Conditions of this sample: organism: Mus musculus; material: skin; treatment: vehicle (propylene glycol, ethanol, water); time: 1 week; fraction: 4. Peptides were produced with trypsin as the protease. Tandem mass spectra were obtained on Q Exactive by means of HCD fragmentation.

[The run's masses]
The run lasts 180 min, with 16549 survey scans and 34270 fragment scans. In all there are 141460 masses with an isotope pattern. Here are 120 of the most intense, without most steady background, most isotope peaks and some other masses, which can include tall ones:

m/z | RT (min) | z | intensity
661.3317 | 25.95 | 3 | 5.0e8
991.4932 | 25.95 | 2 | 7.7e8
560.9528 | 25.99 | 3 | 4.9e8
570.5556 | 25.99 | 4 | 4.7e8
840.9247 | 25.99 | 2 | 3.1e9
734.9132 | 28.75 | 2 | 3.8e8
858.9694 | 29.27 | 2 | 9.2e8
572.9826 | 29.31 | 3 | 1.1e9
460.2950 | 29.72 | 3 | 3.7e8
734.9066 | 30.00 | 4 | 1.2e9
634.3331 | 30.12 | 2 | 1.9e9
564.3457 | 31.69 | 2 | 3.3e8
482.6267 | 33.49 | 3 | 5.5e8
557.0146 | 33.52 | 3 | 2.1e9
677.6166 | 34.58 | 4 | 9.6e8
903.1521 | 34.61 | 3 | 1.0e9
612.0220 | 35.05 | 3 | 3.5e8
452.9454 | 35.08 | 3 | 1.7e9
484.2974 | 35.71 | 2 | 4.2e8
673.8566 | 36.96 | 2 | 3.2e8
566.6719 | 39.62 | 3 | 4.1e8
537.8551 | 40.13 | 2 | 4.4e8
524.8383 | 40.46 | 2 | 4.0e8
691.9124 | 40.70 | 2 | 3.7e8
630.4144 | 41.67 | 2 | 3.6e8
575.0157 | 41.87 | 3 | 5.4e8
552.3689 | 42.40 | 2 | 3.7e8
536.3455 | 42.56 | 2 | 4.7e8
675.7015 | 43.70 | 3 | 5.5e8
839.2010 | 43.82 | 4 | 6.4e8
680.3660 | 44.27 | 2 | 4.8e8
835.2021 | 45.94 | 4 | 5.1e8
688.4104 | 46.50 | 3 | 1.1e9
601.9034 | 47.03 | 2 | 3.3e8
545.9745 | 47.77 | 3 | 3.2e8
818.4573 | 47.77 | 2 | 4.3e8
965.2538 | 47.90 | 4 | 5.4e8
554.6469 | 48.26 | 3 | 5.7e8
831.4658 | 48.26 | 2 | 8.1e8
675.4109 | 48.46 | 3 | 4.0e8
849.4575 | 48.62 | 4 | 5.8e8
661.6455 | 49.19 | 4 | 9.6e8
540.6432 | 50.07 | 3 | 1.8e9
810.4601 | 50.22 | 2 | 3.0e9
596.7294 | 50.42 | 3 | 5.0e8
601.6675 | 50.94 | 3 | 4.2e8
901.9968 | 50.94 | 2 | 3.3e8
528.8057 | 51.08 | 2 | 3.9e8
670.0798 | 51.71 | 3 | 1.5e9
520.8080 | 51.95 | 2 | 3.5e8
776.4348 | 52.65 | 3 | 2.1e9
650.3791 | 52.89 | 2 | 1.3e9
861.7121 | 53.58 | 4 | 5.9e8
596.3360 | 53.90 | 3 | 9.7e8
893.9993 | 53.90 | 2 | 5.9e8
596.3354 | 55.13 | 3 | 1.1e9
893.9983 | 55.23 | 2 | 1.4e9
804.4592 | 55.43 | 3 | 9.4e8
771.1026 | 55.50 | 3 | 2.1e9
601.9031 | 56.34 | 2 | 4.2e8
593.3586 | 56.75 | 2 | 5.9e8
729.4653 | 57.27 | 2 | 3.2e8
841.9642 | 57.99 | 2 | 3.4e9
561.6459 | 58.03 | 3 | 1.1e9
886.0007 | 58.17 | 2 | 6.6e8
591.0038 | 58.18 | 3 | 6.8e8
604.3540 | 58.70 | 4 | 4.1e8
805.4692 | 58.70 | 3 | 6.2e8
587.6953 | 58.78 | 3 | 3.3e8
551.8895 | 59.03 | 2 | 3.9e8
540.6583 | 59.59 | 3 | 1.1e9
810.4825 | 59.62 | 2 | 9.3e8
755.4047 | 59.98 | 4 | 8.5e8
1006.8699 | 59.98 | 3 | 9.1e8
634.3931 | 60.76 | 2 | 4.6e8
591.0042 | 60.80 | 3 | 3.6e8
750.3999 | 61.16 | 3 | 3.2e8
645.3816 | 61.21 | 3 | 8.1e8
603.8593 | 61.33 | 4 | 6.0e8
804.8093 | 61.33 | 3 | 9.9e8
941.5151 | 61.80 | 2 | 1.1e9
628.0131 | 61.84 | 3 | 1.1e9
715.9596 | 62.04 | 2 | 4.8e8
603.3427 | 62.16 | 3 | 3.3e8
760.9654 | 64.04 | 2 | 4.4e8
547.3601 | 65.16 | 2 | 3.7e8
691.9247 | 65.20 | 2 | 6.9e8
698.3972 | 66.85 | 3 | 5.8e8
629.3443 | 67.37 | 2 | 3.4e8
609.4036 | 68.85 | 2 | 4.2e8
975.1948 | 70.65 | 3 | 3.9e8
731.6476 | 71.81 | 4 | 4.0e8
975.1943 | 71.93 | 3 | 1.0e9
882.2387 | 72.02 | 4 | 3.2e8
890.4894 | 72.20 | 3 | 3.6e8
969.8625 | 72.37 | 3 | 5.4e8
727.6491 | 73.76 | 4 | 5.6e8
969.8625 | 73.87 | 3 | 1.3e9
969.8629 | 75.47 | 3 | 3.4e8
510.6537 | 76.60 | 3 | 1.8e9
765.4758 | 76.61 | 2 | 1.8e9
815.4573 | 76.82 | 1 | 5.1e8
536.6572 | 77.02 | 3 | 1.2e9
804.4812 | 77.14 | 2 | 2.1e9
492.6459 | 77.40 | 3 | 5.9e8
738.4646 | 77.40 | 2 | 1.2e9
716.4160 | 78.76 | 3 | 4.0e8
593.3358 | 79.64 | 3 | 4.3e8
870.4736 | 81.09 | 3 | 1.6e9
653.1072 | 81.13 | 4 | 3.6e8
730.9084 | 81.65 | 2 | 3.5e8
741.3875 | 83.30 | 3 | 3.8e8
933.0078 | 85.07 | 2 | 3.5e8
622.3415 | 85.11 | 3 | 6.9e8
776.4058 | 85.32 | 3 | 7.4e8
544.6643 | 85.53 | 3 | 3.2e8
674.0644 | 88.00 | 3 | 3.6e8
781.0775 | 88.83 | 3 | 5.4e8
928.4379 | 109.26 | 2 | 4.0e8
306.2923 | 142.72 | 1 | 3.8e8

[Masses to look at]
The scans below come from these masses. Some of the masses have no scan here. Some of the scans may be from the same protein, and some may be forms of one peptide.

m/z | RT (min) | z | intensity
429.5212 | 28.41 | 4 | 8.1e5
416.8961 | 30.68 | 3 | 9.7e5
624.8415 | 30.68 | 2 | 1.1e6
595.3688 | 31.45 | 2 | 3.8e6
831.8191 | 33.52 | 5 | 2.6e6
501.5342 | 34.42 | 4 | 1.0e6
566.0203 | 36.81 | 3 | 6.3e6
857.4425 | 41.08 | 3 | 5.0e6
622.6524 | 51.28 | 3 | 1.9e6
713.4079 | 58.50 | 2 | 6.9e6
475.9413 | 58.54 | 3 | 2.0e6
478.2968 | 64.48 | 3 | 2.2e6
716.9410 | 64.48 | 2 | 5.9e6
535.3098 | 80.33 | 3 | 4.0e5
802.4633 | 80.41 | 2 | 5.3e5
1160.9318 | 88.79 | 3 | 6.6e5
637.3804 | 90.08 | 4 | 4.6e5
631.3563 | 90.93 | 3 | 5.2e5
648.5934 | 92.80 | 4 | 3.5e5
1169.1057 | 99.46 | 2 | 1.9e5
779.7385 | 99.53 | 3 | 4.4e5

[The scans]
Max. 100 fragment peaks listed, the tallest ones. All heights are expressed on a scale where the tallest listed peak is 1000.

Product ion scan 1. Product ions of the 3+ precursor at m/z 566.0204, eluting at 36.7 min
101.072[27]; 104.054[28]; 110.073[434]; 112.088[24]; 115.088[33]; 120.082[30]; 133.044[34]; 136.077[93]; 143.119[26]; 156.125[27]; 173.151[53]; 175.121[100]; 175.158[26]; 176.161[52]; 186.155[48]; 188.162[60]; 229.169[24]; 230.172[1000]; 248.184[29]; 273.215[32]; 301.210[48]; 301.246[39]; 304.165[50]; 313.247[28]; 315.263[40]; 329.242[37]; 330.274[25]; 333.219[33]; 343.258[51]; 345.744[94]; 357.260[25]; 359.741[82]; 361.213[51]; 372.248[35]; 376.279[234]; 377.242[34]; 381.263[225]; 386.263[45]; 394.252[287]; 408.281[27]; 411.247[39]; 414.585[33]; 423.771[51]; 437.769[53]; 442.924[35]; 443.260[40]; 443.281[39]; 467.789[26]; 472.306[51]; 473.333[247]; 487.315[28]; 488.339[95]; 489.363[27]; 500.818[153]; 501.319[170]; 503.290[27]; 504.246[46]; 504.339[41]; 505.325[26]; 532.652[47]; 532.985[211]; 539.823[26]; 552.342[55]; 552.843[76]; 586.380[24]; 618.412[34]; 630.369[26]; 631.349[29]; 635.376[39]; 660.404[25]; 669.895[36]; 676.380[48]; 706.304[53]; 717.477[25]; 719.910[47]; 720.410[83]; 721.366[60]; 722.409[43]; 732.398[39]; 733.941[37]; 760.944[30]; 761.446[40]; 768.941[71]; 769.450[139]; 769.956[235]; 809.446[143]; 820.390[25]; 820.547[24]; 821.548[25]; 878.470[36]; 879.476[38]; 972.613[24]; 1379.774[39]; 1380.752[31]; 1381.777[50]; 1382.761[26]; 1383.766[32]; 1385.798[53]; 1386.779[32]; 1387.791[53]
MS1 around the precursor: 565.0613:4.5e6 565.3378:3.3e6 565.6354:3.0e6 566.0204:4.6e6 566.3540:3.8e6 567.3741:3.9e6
Peak assignments: 376.279: y1 +K(+229.16), 505.325: y2 +E, 618.412: y3 +L, 488.339: y4^2+ +K(+229.16), 301.210: b1 +(+229.16)-A, 372.248: b2 +A, 443.281: b3 +A, 539.823: b6^2+ +YDK(+229.16), 487.315: y2-H2O, 273.215: a1, 136.077: imm(Y), 230.172: whole tag
Candidate: (+229.16)-AAAYDK(+229.16)LEK(+229.16) (confidence 90%)

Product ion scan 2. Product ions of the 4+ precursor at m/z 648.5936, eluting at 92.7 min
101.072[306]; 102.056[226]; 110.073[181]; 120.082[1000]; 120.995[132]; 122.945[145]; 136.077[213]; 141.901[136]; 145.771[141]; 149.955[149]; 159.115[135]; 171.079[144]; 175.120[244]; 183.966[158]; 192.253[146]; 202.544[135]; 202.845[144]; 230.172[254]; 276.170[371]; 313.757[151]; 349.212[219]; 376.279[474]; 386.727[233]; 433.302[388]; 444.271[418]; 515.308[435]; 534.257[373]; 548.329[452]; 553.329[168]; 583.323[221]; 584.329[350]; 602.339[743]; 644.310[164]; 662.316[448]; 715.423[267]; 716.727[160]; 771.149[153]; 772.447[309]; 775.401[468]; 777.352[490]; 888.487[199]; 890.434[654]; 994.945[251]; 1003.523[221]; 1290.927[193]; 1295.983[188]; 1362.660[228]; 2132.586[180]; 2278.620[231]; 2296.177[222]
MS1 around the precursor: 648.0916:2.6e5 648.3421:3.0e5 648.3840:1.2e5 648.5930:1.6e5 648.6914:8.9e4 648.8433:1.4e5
Peak assignments: 175.120: y1 +R, 276.170: y2 +T, 534.257: y4 +EE, 662.316: y5 +Q, 775.401: y6 +L, 888.487: y7 +L, 444.271: b2 +(+229.16)-DV, 515.308: b3 +A, 602.339: b4 +S, 715.423: b5 +L, 772.447: b6 +G, 644.310: y5-H2O, 584.329: b4-H2O, 2296.177: b19-H2O, 101.072: imm(Q), 102.056: imm(E), 230.172: whole tag
Candidate: (+229.16)-DVASLGSQLQDTQELLQEETR selected as M+2 (confidence 98%)

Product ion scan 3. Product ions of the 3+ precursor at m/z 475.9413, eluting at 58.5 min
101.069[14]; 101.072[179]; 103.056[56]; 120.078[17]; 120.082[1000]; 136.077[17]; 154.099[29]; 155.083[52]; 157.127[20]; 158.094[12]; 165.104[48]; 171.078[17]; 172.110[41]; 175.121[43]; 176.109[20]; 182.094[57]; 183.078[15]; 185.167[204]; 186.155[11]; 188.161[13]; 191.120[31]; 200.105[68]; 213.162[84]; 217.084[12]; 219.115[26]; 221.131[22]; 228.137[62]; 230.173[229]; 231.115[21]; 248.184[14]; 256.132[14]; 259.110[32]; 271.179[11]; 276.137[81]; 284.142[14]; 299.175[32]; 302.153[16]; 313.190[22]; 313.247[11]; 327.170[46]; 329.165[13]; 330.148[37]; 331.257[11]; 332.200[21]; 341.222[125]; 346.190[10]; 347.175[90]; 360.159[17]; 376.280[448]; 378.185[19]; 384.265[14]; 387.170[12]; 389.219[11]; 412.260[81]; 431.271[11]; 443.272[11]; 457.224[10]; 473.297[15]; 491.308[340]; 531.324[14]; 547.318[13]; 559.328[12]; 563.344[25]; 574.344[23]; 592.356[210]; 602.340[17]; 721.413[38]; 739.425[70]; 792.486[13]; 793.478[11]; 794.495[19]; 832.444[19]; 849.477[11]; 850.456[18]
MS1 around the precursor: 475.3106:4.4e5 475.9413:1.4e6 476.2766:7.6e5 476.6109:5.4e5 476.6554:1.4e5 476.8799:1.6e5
Peak assignments: 376.280: y1 +K(+229.16), 491.308: y2 +D, 592.356: y3 +T, 739.425: y4 +F, 213.162: b2 +LV, 341.222: b3 +Q, 412.260: b4 +A, 559.328: b5 +F, 473.297: y2-H2O, 574.344: y3-H2O, 721.413: y4-H2O, 849.477: y5-H2O, 850.456: y5-NH3, 185.167: a2, 384.265: a4, 172.110: int. QA-CO, 191.120: int. AF-CO, 200.105: int. QA, 217.084: int. TD, 219.115: int. AF, 228.137: int. VQ, 276.137: int. FQ, 299.175: int. VQA, 347.175: int. QAF, 101.072: imm(Q), 120.082: imm(F), 230.173: whole tag
Candidate: LVQAFQFTDK(+229.16) (confidence 99%)

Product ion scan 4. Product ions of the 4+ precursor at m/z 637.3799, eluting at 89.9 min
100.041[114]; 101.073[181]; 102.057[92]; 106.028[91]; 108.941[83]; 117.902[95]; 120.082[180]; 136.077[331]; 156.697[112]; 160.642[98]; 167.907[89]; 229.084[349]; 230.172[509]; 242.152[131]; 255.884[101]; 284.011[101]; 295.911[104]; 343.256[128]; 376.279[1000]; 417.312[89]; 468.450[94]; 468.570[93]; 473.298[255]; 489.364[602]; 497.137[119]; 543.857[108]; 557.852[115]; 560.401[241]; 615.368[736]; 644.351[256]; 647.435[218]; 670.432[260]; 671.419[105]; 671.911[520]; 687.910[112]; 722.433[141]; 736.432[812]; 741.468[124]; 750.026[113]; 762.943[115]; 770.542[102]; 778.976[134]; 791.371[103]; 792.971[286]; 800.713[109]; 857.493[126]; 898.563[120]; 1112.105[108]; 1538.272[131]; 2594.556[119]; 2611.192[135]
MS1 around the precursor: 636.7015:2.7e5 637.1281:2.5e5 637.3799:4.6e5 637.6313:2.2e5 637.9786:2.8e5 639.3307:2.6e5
Peak assignments: 376.279: y1 +K(+229.16), 489.364: y2 +I, 560.401: y3 +A, 647.435: y4 +S, 343.256: b1 +(+229.16)-L, 644.351: b4 +EGD, 557.852: b6^2+ +LK(+229.16), 615.368: b7^2+ +D, 671.911: b8^2+ +L, 736.432: b9^2+ +E, 792.971: b10^2+ +L, 242.152: int. LQ, 473.298: int. K(+229.16)D, 101.073: imm(Q), 102.057: imm(E), 230.172: whole tag
Candidate: (+229.16)-LEGDLK(+229.16)DLELQADSAIK(+229.16) selected as M+1 (confidence 95%)

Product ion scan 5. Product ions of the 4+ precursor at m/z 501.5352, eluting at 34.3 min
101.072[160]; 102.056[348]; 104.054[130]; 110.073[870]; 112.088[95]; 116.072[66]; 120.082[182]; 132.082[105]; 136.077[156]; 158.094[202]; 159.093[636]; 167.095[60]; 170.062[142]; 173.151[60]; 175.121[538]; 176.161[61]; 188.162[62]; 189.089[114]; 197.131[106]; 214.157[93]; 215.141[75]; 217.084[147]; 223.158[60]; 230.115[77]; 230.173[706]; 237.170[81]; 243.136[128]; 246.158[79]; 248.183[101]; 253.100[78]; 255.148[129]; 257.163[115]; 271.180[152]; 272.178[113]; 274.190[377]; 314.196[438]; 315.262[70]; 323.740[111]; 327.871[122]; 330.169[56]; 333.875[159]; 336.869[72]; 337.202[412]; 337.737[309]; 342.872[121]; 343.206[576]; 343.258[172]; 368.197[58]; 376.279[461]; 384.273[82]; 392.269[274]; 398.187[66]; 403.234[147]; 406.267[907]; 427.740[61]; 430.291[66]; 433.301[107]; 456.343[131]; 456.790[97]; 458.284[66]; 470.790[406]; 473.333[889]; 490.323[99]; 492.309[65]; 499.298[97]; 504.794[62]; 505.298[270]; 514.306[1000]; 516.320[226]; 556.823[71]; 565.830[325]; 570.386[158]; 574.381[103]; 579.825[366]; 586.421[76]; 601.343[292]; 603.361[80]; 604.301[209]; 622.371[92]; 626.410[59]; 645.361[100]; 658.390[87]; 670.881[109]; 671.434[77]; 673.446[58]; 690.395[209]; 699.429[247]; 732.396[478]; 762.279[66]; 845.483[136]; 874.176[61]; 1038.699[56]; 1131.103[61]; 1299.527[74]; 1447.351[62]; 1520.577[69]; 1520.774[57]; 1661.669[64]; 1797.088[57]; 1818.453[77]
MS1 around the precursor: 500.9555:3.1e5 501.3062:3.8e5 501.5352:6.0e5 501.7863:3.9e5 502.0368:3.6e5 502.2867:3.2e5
Peak assignments: 175.121: y1 +R, 274.190: y2 +V, 403.234: y3 +E, 516.320: y4 +L, 645.361: y5 +E, 732.396: y6 +S, 845.483: y7 +I, 337.737: b2^2+ +(+229.16)-SK(+229.16), 406.267: b3^2+ +H, 271.180: b3^3+, 470.790: b4^2+ +E, 314.196: b4^3+, 514.306: b5^2+ +S, 343.206: b5^3+, 579.825: b6^2+ +M, 158.094: y1-NH3, 257.163: y2-NH3, 505.298: b5-H2O^2+, 670.881: b8-H2O^2+, 189.089: int. ES-CO, 215.141: int. EL-CO, 217.084: int. ES, 243.136: int. EL, 330.169: int. ISE, 102.056: imm(E), 104.054: imm(M), 110.073: imm(H), 112.088: imm(R-NH3), 230.173: whole tag
Candidate: (+229.16)-SK(+229.16)HESMISELEVR (confidence 99%)

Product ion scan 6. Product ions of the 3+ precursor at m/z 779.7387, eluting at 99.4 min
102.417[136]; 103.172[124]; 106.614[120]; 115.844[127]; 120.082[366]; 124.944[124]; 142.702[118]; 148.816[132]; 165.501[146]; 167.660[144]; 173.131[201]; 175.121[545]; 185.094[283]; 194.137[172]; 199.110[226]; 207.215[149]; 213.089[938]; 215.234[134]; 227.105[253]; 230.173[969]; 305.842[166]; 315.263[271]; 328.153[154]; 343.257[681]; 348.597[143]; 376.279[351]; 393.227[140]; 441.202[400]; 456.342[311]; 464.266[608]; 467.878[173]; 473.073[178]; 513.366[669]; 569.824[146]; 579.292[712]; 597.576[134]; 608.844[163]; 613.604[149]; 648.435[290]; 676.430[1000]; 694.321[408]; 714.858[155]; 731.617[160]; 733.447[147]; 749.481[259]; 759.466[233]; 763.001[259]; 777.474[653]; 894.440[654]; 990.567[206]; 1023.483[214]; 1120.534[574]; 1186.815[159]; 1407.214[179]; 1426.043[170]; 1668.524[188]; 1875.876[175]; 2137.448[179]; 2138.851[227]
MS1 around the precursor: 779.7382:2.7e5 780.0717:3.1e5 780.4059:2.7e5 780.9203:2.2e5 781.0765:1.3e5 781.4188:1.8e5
Peak assignments: 175.121: y1 +R, 393.227: y3 +FA, 464.266: y4 +A, 579.292: y5 +D, 694.321: y6 +D, 894.440: y8 +TV, 1023.483: y9 +E, 1120.534: y10 +P, 343.257: b1 +(+229.16)-I, 456.342: b2 +I, 513.366: b3 +G, 676.430: b4 +Y, 777.474: b5 +T, 759.466: b5-H2O, 315.263: a1, 648.435: a4, 749.481: a5, 185.094: int. PD-CO, 199.110: int. TP, 213.089: int. PD, 227.105: int. PE, 328.153: int. PET, 441.202: int. PDLD, 120.082: imm(F), 230.173: whole tag
Candidate: (+229.16)-IIGYTPDLDPETVDDAFAR (confidence 99%)

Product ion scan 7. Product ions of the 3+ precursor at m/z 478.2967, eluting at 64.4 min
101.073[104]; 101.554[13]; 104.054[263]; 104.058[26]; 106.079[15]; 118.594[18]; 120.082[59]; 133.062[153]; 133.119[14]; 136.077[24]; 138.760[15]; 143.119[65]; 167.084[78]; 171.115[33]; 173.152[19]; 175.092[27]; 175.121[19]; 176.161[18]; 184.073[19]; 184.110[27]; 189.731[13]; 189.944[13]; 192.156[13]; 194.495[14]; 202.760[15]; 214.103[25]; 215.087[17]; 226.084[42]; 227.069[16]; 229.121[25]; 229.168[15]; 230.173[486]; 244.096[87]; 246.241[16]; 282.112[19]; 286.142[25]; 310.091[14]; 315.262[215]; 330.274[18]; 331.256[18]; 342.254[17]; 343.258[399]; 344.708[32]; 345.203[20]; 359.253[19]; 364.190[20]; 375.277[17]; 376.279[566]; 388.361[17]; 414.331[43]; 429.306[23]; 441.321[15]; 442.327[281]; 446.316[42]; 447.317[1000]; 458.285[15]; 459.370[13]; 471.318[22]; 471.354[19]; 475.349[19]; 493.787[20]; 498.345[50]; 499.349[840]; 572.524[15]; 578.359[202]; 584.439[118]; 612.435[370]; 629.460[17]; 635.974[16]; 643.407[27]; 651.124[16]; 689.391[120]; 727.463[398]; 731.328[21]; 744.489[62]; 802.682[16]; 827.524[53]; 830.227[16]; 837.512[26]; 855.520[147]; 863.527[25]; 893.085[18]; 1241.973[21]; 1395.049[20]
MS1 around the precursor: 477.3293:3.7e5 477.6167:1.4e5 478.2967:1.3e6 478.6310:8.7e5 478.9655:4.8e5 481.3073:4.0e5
Peak assignments: 376.279: y1 +K(+229.16), 447.317: y2 +A, 578.359: y3 +M, 343.258: b1 +(+229.16)-I, 442.327: b2 +V, 499.349: b3 +G, 612.435: b4 +L, 727.463: b5 +D, 855.520: b6 +Q, 359.253: y1-NH3, 429.306: y2-H2O, 689.391: y4-NH3, 345.203: y4-NH3^2+, 837.512: b6-H2O, 315.262: a1, 414.331: a2, 471.354: a3, 584.439: a4, 827.524: a6, 143.119: int. GL-CO, 171.115: int. GL, 229.121: int. LD, 244.096: int. DQ, 286.142: int. GLD, 101.073: imm(Q), 104.054: imm(M), 230.173: whole tag
Candidate: (+229.16)-IVGLDQMAK(+229.16) (confidence 99%)

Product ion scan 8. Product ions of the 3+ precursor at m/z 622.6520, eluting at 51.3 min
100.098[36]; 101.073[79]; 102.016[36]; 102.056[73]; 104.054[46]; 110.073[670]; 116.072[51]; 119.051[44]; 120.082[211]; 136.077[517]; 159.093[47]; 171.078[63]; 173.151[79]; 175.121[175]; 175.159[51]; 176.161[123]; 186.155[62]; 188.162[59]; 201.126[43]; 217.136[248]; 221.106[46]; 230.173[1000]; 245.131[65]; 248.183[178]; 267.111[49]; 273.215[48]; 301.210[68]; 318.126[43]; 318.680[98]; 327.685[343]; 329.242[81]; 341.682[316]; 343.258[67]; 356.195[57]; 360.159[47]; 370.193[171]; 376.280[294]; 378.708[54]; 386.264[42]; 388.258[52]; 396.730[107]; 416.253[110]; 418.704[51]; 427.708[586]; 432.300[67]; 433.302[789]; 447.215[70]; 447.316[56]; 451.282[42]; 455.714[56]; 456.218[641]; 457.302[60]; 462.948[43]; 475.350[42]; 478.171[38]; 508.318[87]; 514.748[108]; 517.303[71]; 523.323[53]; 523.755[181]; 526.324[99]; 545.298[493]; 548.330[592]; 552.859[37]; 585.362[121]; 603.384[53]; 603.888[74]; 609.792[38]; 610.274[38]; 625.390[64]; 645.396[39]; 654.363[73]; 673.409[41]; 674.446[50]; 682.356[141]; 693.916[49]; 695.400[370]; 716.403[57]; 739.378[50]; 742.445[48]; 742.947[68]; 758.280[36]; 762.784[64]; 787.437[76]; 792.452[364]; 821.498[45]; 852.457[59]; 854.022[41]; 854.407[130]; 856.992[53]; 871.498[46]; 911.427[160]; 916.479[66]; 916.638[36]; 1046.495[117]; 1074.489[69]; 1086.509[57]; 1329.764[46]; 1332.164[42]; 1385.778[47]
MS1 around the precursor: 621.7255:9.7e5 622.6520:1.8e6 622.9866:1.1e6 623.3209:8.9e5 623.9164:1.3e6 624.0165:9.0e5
Peak assignments: 376.280: y1 +K(+229.16), 433.302: y2 +G, 548.330: y3 +D, 695.400: y4 +F, 792.452: y5 +P, 396.730: y5^2+, 416.253: b1 +(+229.16)-W, 545.298: b2 +E, 682.356: b3 +H, 341.682: b3^2+, 739.378: b4 +G, 370.193: b4^2+, 854.407: b5 +D, 427.708: b5^2+, 911.427: b6 +G, 456.218: b6^2+, 1074.489: b7 +Y, 418.704: b5-H2O^2+, 447.215: b6-H2O^2+, 388.258: a1, 517.303: a2, 654.363: a3, 1046.495: a7, 217.136: int. PF-CO, 245.131: int. PF, 267.111: int. EH, 360.159: int. PFD, 102.056: imm(E), 110.073: imm(H), 120.082: imm(F), 136.077: imm(Y), 159.093: imm(W), 230.173: whole tag
Candidate: (+229.16)-WEHGDGYPFDGK(+229.16) (confidence 99%)

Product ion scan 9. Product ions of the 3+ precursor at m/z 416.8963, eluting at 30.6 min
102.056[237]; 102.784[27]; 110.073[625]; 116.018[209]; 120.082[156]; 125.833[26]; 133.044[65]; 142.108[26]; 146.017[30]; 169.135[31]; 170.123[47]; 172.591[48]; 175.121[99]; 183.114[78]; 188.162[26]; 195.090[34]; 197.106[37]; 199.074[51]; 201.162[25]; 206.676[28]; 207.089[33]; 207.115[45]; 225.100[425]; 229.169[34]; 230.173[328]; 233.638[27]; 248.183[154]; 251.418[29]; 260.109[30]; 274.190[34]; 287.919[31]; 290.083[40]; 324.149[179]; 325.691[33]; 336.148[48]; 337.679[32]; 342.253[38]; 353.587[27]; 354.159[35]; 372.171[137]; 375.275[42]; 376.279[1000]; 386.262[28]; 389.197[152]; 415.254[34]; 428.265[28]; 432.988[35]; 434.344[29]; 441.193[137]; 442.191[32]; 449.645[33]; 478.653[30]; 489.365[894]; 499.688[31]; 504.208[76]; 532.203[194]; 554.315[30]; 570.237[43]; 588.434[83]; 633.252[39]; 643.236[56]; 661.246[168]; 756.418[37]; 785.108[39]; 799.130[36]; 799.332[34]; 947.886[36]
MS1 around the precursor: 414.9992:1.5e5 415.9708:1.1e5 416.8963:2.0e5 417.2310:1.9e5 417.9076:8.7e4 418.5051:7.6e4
Peak assignments: 376.279: y1 +K(+229.16), 489.365: y2 +L, 588.434: y3 +V, 225.100: b2 +HS, 372.171: b3 +F, 532.203: b4 +C(+57.02), 661.246: b5 +E, 207.089: b2-H2O, 354.159: b3-H2O, 643.236: b5-H2O, 197.106: a2, 504.208: a4, 633.252: a5, 290.083: int. C(+57.02)E, 102.056: imm(E), 110.073: imm(H), 120.082: imm(F), 133.044: imm(C(cam)), 230.173: whole tag
Candidate: HSFC(+57.02)EVLK(+229.16) (confidence 99%)

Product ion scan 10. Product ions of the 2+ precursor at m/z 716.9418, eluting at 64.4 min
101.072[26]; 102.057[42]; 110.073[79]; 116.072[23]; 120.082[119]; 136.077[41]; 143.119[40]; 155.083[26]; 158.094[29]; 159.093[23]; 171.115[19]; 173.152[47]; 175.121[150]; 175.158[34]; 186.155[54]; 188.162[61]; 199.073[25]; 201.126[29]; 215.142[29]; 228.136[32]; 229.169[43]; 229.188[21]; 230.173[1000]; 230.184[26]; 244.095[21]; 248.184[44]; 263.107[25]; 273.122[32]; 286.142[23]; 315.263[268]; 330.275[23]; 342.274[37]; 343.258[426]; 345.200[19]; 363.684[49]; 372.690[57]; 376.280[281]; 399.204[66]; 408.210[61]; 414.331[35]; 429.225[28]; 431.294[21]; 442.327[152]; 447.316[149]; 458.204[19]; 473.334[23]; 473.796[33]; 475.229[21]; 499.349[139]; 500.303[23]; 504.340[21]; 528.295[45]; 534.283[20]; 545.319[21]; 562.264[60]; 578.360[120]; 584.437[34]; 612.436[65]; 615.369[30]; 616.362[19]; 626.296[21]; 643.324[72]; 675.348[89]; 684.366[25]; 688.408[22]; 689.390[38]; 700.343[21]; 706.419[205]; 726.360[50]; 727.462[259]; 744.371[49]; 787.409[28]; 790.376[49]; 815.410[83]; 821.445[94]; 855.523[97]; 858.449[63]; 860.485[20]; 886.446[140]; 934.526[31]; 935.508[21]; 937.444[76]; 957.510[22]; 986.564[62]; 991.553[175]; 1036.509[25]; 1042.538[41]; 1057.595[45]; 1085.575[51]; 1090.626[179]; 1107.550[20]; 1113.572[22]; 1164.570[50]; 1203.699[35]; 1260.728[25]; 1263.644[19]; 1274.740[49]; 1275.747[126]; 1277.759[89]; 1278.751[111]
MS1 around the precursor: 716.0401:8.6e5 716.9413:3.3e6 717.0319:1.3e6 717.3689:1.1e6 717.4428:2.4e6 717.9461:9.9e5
Same neutral mass as scan 7, at another charge and at about the same time. The peaks in common include scan 7's b2, b3, b4, b5, b6, y1, y2 and y3.
Peak assignments: 376.280: y1 +K(+229.16), 447.316: y2 +A, 578.360: y3 +M, 706.419: y4 +Q, 821.445: y5 +D, 934.526: y6 +L, 991.553: y7 +G, 1090.626: y8 +V, 343.258: b1 +(+229.16)-I, 442.327: b2 +V, 499.349: b3 +G, 612.436: b4 +L, 727.462: b5 +D, 855.523: b6 +Q, 986.564: b7 +M, 1057.595: b8 +A, 688.408: y4-H2O, 689.390: y4-NH3, 345.200: y4-NH3^2+, 315.263: a1, 414.331: a2, 584.437: a4, 286.142: int. GLD, 101.072: imm(Q), 230.173: whole tag
Candidate: (+229.16)-IVGLDQMAK(+229.16) (confidence 99%)

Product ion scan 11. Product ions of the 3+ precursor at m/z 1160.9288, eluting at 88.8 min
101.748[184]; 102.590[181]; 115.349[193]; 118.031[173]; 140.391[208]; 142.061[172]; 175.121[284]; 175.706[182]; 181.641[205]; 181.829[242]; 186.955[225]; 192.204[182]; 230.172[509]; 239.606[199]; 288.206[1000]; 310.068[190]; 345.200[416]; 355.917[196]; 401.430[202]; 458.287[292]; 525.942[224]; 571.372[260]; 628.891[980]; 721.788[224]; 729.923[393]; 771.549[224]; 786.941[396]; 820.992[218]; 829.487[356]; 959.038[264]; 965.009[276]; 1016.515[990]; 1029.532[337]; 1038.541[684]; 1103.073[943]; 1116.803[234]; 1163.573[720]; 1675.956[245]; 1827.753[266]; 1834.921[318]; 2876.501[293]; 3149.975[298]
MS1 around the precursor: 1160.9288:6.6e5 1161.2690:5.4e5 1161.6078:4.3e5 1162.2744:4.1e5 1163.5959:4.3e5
Peak assignments: 175.121: y1 +R, 288.206: y2 +L, 1016.515: y10, 1163.573: y11 +F, 345.200: b1 +(+229.16)-D, 458.287: b2 +L, 571.372: b3 +L, 628.891: b7^2+, 729.923: b9^2+ +SD, 786.941: b10^2+ +N, 1038.541: b14^2+, 1103.073: b15^2+ +E, 965.009: b13-H2O^2+, 1029.532: b14-H2O^2+, 230.172: whole tag
Candidate: (+229.16)-DLLNK(+229.16)VDSDNLC(+57.02)TEEIFPTEGAGTDLR (confidence 90%)

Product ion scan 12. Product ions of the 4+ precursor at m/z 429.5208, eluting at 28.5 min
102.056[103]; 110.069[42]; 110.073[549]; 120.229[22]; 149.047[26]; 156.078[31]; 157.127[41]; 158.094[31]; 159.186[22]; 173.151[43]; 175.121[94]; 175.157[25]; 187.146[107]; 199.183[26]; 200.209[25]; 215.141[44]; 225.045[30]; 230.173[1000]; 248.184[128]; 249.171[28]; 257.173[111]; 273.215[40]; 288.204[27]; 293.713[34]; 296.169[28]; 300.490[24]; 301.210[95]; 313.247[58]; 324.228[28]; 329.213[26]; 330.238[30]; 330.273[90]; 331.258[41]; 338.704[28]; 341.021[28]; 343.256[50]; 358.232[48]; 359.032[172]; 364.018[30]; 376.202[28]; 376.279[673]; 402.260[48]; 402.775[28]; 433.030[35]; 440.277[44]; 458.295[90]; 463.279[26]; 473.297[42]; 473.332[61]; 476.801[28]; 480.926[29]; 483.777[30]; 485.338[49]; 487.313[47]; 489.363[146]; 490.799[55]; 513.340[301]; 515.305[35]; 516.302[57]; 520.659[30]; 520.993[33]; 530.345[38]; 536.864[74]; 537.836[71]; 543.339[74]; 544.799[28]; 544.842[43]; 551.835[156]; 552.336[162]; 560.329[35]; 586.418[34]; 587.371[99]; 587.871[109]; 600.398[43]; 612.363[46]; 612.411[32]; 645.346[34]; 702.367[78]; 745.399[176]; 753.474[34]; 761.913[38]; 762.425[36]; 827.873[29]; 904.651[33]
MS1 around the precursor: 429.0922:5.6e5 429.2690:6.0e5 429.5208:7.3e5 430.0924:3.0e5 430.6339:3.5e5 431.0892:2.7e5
Peak assignments: 376.279: y1 +K(+229.16), 513.340: y2 +H, 257.173: y2^2+, 612.411: y3 +V, 485.338: y4^2+ +K(+229.16), 301.210: b1 +(+229.16)-A, 543.339: b3 +EL, 745.399: b5 +SD, 551.835: b6^2+ +K(+229.16), 612.363: b4-H2O, 273.215: a1, 402.260: a2, 560.329: int. SDK(+229.16), 102.056: imm(E), 110.073: imm(H), 230.173: whole tag, 552.336: b6^2+ M+1
Candidate: (+229.16)-AELSDK(+229.16)VHK(+229.16) selected as M+1 (confidence 99%)

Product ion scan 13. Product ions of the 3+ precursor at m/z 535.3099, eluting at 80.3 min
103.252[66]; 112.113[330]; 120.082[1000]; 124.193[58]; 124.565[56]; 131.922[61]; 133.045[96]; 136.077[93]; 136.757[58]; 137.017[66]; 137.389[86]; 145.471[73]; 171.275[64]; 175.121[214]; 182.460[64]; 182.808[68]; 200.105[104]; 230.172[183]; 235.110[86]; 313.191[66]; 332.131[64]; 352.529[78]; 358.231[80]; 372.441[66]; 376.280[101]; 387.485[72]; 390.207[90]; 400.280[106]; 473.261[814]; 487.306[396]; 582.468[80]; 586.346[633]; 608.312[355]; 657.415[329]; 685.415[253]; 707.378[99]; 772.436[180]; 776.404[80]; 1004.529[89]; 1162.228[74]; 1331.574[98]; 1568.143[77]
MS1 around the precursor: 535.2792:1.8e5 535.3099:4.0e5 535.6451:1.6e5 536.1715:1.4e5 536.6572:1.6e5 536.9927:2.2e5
Peak assignments: 175.121: y1 +R, 487.306: y4 +AQI, 657.415: y6 +GI, 772.436: y7 +D, 358.231: b1 +(+229.16)-Q, 473.261: b2 +D, 586.346: b3 +I, 685.415: b4 +V, 1004.529: b7 +FDG, 200.105: int. AQ, 313.191: int. IAQ, 120.082: imm(F), 230.172: whole tag
Candidate: (+229.16)-QDIVFDGIAQIR (confidence 99%)

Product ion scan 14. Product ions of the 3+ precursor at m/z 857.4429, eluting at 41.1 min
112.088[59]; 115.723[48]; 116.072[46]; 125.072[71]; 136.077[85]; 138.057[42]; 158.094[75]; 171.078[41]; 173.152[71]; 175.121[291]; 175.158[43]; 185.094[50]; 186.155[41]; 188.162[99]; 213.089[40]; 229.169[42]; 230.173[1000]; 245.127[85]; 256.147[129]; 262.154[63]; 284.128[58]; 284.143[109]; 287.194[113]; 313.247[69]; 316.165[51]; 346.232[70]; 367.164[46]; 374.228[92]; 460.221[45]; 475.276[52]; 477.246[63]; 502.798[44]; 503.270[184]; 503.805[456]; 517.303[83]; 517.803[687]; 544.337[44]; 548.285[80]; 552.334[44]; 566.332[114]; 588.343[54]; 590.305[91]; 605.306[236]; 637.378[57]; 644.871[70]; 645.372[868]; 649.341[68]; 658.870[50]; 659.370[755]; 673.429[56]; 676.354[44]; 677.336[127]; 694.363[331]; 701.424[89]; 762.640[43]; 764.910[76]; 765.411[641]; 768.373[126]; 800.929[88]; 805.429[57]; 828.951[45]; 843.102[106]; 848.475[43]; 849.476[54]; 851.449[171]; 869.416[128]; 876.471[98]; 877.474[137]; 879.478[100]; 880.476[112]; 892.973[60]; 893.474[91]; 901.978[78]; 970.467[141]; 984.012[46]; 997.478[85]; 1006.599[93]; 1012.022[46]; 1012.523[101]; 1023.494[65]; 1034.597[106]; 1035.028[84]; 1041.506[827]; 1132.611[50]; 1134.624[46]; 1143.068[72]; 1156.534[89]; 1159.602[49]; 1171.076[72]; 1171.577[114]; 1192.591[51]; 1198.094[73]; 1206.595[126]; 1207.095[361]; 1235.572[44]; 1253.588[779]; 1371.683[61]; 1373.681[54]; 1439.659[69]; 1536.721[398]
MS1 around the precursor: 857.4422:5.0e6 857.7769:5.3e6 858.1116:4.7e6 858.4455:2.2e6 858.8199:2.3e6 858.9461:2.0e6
Peak assignments: 175.121: y1 +R, 262.154: y2 +S, 477.246: y5 +GSA, 548.285: y6 +A, 605.306: y7 +G, 768.373: y8 +Y, 869.416: y9 +T, 970.467: y10 +T, 1041.506: y11 +A, 1156.534: y12 +D, 1253.588: y13 +P, 1439.659: y14 +W, 1536.721: y15 +P, 287.194: b1 +(+229.16)-G, 374.228: b2 +S, 503.270: b3 +E, 590.305: b4 +S, 677.336: b5 +S, 1034.597: b6 +K(+229.16), 517.803: b6^2+, 566.332: b7^2+ +P, 659.370: b8^2+ +W, 765.411: b10^2+ +PD, 800.929: b11^2+ +A, 851.449: b12^2+ +T, 901.978: b13^2+ +T, 1012.022: b15^2+ +YG, 158.094: y1-NH3, 245.127: y2-NH3, 316.165: y3-NH3, 460.221: y5-NH3, 1023.494: y11-H2O, 1235.572: y13-H2O, 892.973: b13-H2O^2+, 346.232: a2, 475.276: a3, 649.341: a5, 1006.599: a6, 185.094: int. PD-CO, 213.089: int. PD, 256.147: int. PW-CO, 284.128: int. PDA, 284.143: int. PW, 112.088: imm(R-NH3), 136.077: imm(Y), 230.173: whole tag, 893.474: b13-H2O^2+ M+1, 1012.523: b15^2+ M+1
Candidate: (+229.16)-GSESSK(+229.16)PWPDATTYGAGSASR (confidence 99%)

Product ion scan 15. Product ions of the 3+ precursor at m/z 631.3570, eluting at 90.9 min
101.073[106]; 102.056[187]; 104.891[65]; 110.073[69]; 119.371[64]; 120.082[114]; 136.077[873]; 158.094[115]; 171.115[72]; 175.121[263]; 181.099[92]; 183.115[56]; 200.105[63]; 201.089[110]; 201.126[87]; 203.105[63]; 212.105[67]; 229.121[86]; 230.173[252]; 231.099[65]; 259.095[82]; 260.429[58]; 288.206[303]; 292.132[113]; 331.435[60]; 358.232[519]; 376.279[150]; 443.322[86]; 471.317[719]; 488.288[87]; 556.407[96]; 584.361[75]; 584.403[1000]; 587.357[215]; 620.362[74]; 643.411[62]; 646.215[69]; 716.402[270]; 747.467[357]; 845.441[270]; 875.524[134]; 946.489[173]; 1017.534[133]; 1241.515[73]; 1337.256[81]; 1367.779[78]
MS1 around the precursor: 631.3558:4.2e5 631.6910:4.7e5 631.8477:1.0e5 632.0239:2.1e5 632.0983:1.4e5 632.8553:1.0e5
Peak assignments: 175.121: y1 +R, 288.206: y2 +L, 488.288: y4 +AE, 587.357: y5 +V, 716.402: y6 +E, 845.441: y7 +E, 946.489: y8 +T, 1017.534: y9 +A, 358.232: b1 +(+229.16)-Q, 471.317: b2 +L, 584.403: b3 +L, 747.467: b4 +Y, 875.524: b5 +Q, 158.094: y1-NH3, 443.322: a2, 556.407: a3, 171.115: int. VA, 200.105: int. QA, 201.089: int. AE, 201.126: int. EV-CO, 203.105: int. TE-CO, 229.121: int. EV, 231.099: int. TE, 259.095: int. EE, 292.132: int. YQ, 101.073: imm(Q), 102.056: imm(E), 136.077: imm(Y), 230.173: whole tag
Candidate: (+229.16)-QLLYQATEEVAELR (confidence 99%)

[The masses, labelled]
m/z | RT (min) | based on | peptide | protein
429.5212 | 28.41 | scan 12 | (+229.16)-AELSDK(+229.16)VHK(+229.16) selected as M+1 | Myh11
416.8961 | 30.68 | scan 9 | HSFC(+57.02)EVLK(+229.16) | Ndufs1
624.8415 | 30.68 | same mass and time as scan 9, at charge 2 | HSFC(+57.02)EVLK(+229.16) | Ndufs1
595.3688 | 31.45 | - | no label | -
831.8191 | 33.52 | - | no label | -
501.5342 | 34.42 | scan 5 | (+229.16)-SK(+229.16)HESMISELEVR | Myh11
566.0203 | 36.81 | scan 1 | (+229.16)-AAAYDK(+229.16)LEK(+229.16) | Myh11
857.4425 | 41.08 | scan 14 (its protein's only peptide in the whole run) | (+229.16)-GSESSK(+229.16)PWPDATTYGAGSASR | Thrap3 (rests on one peptide)
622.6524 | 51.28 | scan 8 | (+229.16)-WEHGDGYPFDGK(+229.16) | Mmp2
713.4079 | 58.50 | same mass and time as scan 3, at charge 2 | LVQAFQFTDK(+229.16) | Prdx1
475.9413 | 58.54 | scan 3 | LVQAFQFTDK(+229.16) | Prdx1
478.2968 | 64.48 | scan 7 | (+229.16)-IVGLDQMAK(+229.16) | Myh11
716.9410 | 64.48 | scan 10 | (+229.16)-IVGLDQMAK(+229.16) | Myh11
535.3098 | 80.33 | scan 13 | (+229.16)-QDIVFDGIAQIR | Mmp2
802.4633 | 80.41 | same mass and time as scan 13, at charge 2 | (+229.16)-QDIVFDGIAQIR | Mmp2
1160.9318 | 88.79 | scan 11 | (+229.16)-DLLNK(+229.16)VDSDNLC(+57.02)TEEIFPTEGAGTDLR | Ndufs1
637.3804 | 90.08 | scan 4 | (+229.16)-LEGDLK(+229.16)DLELQADSAIK(+229.16) selected as M+1 | Myh11
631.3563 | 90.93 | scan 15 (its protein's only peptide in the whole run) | (+229.16)-QLLYQATEEVAELR | Ankrd35 (rests on one peptide)
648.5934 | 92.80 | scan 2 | (+229.16)-DVASLGSQLQDTQELLQEETR selected as M+2 | Myh11
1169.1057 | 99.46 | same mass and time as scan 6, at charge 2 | (+229.16)-IIGYTPDLDPETVDDAFAR | Mmp2
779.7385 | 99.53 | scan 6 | (+229.16)-IIGYTPDLDPETVDDAFAR | Mmp2

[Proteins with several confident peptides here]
- Scans 1, 2, 4, 5, 7, 10 and 12: 6 peptides of Myosin-11 (Myh11, O08638, Mus musculus). These scans cover residues 625-633, 1030-1042, 1276-1284, 1309-1329, 1412-1420 and 1622-1638 of its 1972 residues.
- Scans 6, 8 and 13: 3 peptides of 72 kDa type IV collagenase (Mmp2, P33434, Mus musculus). These scans cover residues 128-146, 176-187 and 473-484 of its 662 residues.
- Scans 9 and 11: 2 peptides of NADH-ubiquinone oxidoreductase 75 kDa subunit, mitochondrial (Ndufs1, Q91VD9, Mus musculus). These scans cover residues 356-382 and 460-467 of its 727 residues.